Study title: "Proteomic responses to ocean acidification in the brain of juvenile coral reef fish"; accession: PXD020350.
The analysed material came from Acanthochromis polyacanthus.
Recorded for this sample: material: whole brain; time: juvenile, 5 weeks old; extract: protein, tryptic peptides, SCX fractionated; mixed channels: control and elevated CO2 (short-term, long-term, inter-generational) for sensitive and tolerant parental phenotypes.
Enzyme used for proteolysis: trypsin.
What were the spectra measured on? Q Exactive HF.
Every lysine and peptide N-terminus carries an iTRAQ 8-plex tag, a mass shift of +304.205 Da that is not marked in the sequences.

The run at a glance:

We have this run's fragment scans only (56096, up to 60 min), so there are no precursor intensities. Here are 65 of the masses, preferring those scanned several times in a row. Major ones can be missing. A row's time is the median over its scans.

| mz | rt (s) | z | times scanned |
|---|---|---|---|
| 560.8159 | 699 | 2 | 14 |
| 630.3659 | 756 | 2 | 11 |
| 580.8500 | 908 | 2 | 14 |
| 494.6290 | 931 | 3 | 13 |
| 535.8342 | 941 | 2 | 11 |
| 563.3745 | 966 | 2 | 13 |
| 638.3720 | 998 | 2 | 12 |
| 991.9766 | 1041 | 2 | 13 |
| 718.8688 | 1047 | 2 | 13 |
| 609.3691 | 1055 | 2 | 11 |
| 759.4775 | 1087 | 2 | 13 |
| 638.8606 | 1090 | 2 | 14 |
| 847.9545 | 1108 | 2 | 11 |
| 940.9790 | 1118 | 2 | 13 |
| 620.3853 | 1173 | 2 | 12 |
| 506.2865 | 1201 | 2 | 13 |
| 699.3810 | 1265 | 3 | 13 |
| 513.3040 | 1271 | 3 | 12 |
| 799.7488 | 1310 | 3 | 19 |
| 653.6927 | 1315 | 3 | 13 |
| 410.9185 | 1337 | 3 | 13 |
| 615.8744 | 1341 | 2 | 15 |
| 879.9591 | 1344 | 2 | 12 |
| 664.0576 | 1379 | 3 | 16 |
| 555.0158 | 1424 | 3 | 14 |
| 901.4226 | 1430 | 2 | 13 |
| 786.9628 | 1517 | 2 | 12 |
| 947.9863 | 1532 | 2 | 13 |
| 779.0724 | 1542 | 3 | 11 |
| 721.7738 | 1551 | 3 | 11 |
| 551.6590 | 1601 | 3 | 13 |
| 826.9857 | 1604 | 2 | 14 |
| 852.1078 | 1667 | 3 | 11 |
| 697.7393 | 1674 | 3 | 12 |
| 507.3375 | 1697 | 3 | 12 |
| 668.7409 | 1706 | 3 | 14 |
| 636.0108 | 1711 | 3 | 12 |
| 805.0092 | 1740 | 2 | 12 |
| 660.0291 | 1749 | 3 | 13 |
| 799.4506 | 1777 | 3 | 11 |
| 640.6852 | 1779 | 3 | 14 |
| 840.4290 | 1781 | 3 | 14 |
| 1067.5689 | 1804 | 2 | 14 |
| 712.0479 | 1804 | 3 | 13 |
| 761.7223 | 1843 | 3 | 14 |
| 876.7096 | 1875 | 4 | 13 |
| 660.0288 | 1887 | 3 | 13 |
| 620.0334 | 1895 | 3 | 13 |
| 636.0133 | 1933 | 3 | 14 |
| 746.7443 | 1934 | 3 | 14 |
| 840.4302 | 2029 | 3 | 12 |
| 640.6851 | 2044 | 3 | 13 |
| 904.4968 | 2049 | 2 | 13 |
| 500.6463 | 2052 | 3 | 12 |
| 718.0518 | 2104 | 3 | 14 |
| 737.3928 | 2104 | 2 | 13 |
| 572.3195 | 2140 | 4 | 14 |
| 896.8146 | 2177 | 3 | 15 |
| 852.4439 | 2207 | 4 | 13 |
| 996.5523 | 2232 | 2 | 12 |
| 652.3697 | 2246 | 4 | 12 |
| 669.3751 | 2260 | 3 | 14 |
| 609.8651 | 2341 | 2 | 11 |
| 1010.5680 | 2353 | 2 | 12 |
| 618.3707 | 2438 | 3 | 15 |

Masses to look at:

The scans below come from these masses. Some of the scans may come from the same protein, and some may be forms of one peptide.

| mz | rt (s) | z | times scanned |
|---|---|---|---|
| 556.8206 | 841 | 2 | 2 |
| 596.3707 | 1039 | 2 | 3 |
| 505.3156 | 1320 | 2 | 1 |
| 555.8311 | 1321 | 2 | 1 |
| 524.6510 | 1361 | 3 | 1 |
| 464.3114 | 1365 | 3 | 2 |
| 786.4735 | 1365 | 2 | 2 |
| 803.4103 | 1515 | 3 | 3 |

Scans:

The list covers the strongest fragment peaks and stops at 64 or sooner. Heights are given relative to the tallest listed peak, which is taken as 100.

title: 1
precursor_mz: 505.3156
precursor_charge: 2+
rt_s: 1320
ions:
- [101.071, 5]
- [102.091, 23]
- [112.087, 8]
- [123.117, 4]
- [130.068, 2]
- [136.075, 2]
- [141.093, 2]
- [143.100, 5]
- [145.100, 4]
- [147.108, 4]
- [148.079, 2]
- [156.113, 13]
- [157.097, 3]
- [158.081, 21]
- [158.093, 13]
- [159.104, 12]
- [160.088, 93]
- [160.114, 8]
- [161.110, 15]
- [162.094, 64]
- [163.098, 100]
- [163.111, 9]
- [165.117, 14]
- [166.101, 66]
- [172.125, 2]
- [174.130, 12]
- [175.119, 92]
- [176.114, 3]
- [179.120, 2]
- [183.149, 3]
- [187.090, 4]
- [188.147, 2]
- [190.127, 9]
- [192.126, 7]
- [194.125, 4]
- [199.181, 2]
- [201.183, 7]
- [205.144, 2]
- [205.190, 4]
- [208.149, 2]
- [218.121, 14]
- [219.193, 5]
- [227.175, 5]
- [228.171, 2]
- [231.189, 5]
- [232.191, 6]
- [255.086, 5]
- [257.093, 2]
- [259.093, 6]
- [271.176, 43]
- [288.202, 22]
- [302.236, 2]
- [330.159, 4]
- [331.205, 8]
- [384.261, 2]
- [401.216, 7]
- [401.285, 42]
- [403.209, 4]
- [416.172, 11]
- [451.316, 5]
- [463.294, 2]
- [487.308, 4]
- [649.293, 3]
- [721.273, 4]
Potential peptides: unidentified

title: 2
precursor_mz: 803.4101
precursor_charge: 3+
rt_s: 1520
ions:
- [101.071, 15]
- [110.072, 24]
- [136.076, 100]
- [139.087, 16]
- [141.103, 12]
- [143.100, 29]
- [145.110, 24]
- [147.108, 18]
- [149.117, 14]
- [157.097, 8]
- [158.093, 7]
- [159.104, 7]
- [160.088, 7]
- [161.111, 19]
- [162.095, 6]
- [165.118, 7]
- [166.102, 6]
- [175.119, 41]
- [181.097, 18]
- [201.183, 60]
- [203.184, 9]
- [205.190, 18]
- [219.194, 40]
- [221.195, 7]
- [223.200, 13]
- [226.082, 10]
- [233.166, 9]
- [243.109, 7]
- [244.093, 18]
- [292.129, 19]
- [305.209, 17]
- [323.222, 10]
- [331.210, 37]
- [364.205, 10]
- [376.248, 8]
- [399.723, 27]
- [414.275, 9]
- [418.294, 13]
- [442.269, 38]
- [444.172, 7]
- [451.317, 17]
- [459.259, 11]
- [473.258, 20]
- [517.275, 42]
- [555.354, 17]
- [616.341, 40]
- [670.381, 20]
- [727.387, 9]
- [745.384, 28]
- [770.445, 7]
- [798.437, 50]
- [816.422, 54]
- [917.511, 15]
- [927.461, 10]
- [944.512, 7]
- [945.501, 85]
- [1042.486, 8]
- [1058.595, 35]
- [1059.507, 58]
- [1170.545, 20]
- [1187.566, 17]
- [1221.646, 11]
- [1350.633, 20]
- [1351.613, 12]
Potential peptides: {"HIDGAFIYQNEAEVGEGVR": "99%"}
Peaks accounted for: 175.119: y1 | 331.210: y3 | 517.275: y5 | 616.341: y6 | 745.384: y7 | 816.422: y8 | 1059.507: y10 | 1187.566: y11 | 1350.633: y12 | 442.269: b1 | 555.354: b2 | 670.381: b3 | 364.205: b4²⁺ | 798.437: b5 | 399.723: b5²⁺ | 945.501: b6 | 473.258: b6²⁺ | 1058.595: b7 | 1221.646: b8 | 158.093: y1-NH3 | 927.461: y9-H2O | 1042.486: y10-NH3 | 1170.545: y11-NH3 | 414.275: a1 | 770.445: a5 | 917.511: a6 | 157.097: internal VG | 226.082: internal NE-H2O | 243.109: internal QN | 244.093: internal NE | 292.129: internal YQ | 444.172: internal NEAE | 101.071: imm(Q) | 110.072: imm(H) | 136.076: imm(Y)

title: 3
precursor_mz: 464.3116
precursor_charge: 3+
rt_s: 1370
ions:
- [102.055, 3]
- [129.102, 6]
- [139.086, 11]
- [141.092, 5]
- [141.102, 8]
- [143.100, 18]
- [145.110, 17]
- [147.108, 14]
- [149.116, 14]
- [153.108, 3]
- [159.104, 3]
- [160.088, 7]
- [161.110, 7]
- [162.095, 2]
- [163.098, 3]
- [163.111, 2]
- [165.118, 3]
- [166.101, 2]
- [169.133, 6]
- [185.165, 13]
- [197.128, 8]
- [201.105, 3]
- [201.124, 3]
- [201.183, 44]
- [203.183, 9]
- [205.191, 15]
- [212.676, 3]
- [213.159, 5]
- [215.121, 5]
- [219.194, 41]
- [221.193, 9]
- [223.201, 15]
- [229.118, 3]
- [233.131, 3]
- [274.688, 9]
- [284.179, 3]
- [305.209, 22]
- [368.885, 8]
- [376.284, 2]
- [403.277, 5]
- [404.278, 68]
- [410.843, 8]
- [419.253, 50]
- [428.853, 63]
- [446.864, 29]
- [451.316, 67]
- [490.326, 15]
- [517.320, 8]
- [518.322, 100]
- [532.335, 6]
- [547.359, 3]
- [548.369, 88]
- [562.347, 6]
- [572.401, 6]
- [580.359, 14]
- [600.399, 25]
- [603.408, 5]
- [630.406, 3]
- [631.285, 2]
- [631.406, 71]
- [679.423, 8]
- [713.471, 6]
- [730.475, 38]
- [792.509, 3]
Potential peptides: {"NVIVIPK": "99%"}
Peaks accounted for: 451.316: y1 | 548.369: y2 | 274.688: y2²⁺ | 419.253: b1 | 518.322: b2 | 631.406: b3 | 730.475: b4 | 490.326: a2 | 603.408: a3 | 185.165: internal VI-CO | 213.159: internal VI | 305.209: tag ion

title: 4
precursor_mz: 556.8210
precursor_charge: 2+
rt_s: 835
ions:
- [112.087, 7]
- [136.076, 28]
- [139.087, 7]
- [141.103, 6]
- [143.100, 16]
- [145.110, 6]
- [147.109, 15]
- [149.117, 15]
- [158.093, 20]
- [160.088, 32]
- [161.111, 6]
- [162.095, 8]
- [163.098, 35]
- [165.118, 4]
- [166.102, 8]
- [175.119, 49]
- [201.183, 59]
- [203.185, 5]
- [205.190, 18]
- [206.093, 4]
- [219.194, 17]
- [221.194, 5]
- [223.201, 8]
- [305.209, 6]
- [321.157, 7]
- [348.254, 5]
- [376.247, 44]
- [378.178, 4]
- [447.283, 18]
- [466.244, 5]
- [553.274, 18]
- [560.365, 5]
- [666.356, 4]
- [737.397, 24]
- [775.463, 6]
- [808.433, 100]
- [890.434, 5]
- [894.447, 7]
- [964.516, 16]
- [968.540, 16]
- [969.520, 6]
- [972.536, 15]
Potential peptides: {"AAISAGYR": "65%", "AALSAGYR": "35%"}
Peaks accounted for (first sequence): 175.119: y1 | 466.244: y4 | 553.274: y5 | 666.356: y6 | 737.397: y7 | 376.247: b1 | 447.283: b2 | 560.365: b3 | 775.463: b6 | 158.093: y1-NH3 | 321.157: y2-NH3 | 378.178: y3-NH3 | 348.254: a1 | 112.087: imm(R-NH3) | 136.076: imm(Y)

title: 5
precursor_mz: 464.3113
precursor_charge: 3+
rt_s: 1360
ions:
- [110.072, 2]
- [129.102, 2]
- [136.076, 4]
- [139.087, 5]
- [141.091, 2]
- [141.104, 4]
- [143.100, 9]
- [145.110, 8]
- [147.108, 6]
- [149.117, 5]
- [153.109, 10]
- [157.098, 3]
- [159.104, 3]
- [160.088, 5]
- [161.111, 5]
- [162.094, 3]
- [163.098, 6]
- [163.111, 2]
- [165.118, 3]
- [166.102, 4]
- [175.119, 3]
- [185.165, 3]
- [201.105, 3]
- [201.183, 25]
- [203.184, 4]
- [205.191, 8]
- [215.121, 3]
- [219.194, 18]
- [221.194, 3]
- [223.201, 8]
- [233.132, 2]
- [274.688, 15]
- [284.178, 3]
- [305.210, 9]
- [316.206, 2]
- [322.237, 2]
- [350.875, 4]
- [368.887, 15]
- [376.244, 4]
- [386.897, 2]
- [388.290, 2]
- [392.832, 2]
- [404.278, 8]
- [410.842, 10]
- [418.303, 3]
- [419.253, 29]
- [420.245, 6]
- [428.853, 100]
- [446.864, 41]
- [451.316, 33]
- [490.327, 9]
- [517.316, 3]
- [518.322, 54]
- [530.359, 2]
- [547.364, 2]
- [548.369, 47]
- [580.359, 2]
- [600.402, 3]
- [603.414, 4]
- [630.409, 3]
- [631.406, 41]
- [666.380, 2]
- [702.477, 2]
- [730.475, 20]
Same precursor as scan 3 and at about the same time. Recurring here: that scan's b1, b2, b3, b4, y1, y2 and y2²⁺.
Potential peptides: {"NVIVIPK": "99%"}
Peaks accounted for: 451.316: y1 | 548.369: y2 | 274.688: y2²⁺ | 419.253: b1 | 518.322: b2 | 631.406: b3 | 730.475: b4 | 530.359: y2-H2O | 490.327: a2 | 603.414: a3 | 702.477: a4 | 305.210: tag ion

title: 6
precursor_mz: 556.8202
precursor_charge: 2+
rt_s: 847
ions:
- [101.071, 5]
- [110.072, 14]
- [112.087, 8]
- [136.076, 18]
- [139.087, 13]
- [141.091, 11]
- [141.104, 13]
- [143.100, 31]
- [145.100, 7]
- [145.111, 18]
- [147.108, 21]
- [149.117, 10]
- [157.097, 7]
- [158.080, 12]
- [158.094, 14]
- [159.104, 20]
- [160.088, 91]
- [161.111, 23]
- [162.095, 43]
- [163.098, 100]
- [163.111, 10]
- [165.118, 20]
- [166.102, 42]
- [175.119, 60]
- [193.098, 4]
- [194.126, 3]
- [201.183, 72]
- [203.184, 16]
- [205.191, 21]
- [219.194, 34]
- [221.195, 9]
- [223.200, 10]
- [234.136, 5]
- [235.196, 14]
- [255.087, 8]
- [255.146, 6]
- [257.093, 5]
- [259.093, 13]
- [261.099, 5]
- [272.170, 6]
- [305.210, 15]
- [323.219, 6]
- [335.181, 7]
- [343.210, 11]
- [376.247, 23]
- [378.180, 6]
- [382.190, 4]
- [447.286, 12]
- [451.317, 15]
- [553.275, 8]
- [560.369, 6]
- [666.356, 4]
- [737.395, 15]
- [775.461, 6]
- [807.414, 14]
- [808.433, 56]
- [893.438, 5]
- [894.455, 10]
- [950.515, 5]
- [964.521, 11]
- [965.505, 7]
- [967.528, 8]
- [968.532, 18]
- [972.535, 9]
Potential peptides: {"AAISAGYR": "65%", "AALSAGYR": "35%"}
Peaks accounted for (first sequence): 175.119: y1 | 553.275: y5 | 666.356: y6 | 737.395: y7 | 376.247: b1 | 447.286: b2 | 560.369: b3 | 775.461: b6 | 158.094: y1-NH3 | 378.180: y3-NH3 | 112.087: imm(R-NH3) | 136.076: imm(Y) | 305.210: tag ion

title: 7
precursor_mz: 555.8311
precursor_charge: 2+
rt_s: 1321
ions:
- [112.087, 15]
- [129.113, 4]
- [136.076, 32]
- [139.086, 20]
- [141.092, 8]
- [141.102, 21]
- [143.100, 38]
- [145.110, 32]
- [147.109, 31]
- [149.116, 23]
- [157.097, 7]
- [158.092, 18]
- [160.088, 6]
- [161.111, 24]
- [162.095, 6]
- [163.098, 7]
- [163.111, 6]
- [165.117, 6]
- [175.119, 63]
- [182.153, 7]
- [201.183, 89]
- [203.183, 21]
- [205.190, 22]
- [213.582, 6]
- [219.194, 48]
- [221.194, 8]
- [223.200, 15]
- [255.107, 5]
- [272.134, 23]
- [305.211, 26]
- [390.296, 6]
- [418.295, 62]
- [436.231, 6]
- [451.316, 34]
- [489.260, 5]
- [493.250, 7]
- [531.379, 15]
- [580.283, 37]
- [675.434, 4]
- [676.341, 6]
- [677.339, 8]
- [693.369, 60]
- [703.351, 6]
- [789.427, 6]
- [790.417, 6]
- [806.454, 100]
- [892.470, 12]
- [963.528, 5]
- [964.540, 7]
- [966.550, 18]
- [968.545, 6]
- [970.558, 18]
Potential peptides: {"IISGFNR": "85%"}
Peaks accounted for: 175.119: y1 | 436.231: y3 | 493.250: y4 | 580.283: y5 | 693.369: y6 | 418.295: b1 | 531.379: b2 | 675.434: b4 | 158.092: y1-NH3 | 272.134: y2-NH3 | 676.341: y6-NH3 | 390.296: a1 | 112.087: imm(R-NH3) | 129.113: imm(R) | 305.211: tag ion

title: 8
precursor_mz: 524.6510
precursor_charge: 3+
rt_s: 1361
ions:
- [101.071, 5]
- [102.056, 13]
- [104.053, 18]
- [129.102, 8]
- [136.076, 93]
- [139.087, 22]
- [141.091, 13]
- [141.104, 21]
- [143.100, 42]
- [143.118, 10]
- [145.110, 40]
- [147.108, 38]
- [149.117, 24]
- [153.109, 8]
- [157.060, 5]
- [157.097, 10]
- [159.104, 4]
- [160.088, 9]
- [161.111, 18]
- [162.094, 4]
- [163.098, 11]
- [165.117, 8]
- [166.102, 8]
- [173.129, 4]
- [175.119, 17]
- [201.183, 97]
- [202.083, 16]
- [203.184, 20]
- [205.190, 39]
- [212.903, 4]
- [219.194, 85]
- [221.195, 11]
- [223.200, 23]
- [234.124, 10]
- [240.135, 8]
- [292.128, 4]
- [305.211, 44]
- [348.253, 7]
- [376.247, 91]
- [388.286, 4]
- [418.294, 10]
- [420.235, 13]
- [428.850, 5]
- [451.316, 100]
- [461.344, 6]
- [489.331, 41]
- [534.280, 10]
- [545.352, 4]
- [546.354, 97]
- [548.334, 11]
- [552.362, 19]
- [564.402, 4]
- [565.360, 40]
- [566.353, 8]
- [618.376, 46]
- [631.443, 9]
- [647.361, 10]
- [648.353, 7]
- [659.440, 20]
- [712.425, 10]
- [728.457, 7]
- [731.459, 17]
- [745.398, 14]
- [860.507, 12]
Potential peptides: {"AIGISNFNK": "99%"}
Peaks accounted for: 451.316: y1 | 565.360: y2 | 712.425: y3 | 376.247: b1 | 489.331: b2 | 546.354: b3 | 659.440: b4 | 860.507: b6 | 548.334: y2-NH3 | 728.457: b5-H2O | 348.253: a1 | 631.443: a4 | 305.211: tag ion

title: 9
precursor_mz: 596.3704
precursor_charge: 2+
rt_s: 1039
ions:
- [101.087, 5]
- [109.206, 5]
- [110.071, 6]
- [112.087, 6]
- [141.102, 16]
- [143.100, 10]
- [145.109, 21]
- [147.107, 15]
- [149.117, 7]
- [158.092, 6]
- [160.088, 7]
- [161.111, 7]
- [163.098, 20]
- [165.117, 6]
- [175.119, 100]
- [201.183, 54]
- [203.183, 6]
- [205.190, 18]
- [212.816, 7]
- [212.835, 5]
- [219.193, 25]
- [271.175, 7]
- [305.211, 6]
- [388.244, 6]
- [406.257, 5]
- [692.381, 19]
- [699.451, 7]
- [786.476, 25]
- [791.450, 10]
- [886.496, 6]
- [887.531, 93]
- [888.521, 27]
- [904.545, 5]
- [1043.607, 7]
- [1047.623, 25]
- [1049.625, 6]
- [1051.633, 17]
Potential peptides: {"TSAQVLIR": "99%"}
Peaks accounted for: 175.119: y1 | 699.451: y6 | 786.476: y7 | 406.257: b1 | 692.381: b4 | 791.450: b5 | 158.092: y1-NH3 | 271.175: y2-NH3 | 112.087: imm(R-NH3) | 305.211: tag ion

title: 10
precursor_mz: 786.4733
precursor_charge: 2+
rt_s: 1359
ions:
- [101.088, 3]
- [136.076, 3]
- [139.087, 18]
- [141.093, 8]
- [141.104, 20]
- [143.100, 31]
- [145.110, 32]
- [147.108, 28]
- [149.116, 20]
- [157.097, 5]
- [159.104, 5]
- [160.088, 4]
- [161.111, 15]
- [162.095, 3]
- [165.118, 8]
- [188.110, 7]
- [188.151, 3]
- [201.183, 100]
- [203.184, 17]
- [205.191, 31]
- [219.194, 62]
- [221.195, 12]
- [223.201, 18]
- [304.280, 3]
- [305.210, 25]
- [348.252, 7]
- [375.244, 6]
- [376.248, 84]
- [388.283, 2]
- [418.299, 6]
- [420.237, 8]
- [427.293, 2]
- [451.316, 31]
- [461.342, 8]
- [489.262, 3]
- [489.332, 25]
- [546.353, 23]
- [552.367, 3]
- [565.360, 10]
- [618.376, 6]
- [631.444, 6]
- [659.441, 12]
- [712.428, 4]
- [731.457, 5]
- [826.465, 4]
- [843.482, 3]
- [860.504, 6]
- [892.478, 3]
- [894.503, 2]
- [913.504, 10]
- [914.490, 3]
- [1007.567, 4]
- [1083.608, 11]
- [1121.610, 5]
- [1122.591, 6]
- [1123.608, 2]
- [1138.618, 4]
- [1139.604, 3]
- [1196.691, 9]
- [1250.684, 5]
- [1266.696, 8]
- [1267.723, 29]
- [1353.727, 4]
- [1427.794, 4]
Same neutral mass as scan 8, in a different charge state and at about the same time. Shared peaks include scan 8's b1, b2, b3, b4, b6, y1, y2 and y3.
Potential peptides: {"AIGISNFNK": "99%"}
Peaks accounted for: 451.316: y1 | 565.360: y2 | 712.428: y3 | 826.465: y4 | 913.504: y5 | 1083.608: y7 | 1196.691: y8 | 376.248: b1 | 489.332: b2 | 546.353: b3 | 659.441: b4 | 860.504: b6 | 1007.567: b7 | 1121.610: b8 | 843.482: b6-NH3 | 348.252: a1 | 461.342: a2 | 631.444: a4 | 305.210: tag ion

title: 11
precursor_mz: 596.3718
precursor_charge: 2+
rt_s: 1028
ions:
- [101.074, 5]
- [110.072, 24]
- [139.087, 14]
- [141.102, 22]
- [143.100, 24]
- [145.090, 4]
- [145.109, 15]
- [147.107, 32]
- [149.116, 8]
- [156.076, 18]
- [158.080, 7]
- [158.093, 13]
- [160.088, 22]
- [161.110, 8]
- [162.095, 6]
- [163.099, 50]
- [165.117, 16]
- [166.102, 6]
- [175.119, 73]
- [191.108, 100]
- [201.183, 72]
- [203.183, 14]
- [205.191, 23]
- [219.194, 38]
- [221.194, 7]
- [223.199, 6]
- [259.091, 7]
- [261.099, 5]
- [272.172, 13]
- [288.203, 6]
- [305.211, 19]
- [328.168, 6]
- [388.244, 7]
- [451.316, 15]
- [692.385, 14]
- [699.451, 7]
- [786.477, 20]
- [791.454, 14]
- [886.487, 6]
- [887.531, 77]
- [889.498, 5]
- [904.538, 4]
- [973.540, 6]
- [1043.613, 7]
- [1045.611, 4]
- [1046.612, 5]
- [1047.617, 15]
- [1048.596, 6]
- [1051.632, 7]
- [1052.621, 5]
Same precursor as scan 9 and at about the same time. The peaks in common include that scan's b4, b5, y1, y6 and y7.
Potential peptides: {"TSAQVLIR": "99%"}
Peaks accounted for: 175.119: y1 | 288.203: y2 | 699.451: y6 | 786.477: y7 | 692.385: b4 | 791.454: b5 | 904.538: b6 | 158.093: y1-NH3 | 305.211: tag ion

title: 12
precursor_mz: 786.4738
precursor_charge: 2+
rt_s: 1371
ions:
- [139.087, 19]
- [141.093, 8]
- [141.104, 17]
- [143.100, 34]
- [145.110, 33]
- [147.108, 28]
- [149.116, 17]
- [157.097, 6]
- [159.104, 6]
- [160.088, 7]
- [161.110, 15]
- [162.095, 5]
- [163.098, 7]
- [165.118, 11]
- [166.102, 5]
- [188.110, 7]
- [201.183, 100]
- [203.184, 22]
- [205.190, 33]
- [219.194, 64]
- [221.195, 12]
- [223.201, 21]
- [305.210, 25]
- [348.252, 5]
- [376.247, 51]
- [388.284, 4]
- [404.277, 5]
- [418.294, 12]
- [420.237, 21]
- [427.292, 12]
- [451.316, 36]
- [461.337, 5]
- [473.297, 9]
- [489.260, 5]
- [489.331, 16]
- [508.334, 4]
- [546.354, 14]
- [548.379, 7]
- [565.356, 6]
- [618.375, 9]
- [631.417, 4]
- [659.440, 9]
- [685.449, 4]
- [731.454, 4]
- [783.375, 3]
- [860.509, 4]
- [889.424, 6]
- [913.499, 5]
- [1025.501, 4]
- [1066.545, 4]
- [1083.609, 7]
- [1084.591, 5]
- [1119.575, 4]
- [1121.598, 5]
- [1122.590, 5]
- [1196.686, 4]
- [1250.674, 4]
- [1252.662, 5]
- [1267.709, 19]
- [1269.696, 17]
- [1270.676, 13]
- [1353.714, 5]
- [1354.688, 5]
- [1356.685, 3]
Same precursor as scan 10 and at about the same time. The peaks in common include that scan's b3, b4, b6, y1, y2, y5, y7 and y8.
Potential peptides: {"AIGISNFNK": "99%"}
Peaks accounted for: 451.316: y1 | 565.356: y2 | 913.499: y5 | 1083.609: y7 | 1196.686: y8 | 376.247: b1 | 489.331: b2 | 546.354: b3 | 659.440: b4 | 860.509: b6 | 348.252: a1 | 461.337: a2 | 305.210: tag ion

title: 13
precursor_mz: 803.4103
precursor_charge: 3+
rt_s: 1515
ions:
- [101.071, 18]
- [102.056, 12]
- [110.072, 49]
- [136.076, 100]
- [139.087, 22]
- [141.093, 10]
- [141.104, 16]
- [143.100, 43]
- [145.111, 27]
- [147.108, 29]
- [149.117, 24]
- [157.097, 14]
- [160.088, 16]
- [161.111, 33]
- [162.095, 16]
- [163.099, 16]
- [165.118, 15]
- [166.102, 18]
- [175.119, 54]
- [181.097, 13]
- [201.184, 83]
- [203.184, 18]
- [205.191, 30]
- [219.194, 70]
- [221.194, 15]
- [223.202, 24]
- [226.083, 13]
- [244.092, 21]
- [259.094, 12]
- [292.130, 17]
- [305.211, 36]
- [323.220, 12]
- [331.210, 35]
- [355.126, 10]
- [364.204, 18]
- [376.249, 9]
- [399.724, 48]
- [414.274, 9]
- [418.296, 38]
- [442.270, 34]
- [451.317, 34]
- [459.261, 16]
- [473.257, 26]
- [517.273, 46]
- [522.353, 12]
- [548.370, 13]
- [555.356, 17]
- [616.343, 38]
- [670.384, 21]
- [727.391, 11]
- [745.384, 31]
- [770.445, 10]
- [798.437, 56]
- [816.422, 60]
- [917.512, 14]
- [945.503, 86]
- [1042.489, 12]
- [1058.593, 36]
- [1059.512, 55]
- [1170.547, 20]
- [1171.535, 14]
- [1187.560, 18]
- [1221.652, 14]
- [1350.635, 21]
The same precursor as scan 2 and at about the same time. Shared peaks include that scan's y3, y5, y6, y7, y8, y10, y11 and y12.
Potential peptides: {"HIDGAFIYQNEAEVGEGVR": "99%"}
Peaks accounted for: 175.119: y1 | 331.210: y3 | 517.273: y5 | 616.343: y6 | 745.384: y7 | 816.422: y8 | 1059.512: y10 | 1187.560: y11 | 1350.635: y12 | 442.270: b1 | 555.356: b2 | 670.384: b3 | 364.204: b4²⁺ | 798.437: b5 | 399.724: b5²⁺ | 945.503: b6 | 473.257: b6²⁺ | 1058.593: b7 | 1221.652: b8 | 1042.489: y10-NH3 | 1170.547: y11-NH3 | 414.274: a1 | 770.445: a5 | 917.512: a6 | 157.097: internal VG | 226.083: internal NE-H2O | 244.092: internal NE | 292.130: internal YQ | 101.071: imm(Q) | 102.056: imm(E) | 110.072: imm(H) | 136.076: imm(Y) | 305.211: tag ion

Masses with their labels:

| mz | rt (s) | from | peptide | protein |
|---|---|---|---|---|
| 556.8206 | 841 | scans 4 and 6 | AAISAGYR (I or L uncertain) | aldose reductase (A0A3Q1F0S3) |
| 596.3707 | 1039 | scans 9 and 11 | TSAQVLIR | aldose reductase (A0A3Q1F0S3) |
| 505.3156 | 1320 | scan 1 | not assigned | - |
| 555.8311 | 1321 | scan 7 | IISGFNR | aldose reductase (A0A3Q1F0S3) |
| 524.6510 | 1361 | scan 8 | AIGISNFNK | aldose reductase (A0A3Q1F0S3) |
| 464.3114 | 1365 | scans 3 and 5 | NVIVIPK | aldose reductase (A0A3Q1F0S3) |
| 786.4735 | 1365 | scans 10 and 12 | AIGISNFNK | aldose reductase (A0A3Q1F0S3) |
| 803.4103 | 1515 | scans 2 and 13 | HIDGAFIYQNEAEVGEGVR | aldose reductase (A0A3Q1F0S3) |

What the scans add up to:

- Scans 2, 3, 4, 5, 6, 7, 8, 9, 10, 11, 12 and 13: 6 peptides of aldose reductase (A0A3Q1F0S3). These scans cover residues 34-60, 156-164, 244-251, 257-263 and 288-294 of its 316 residues.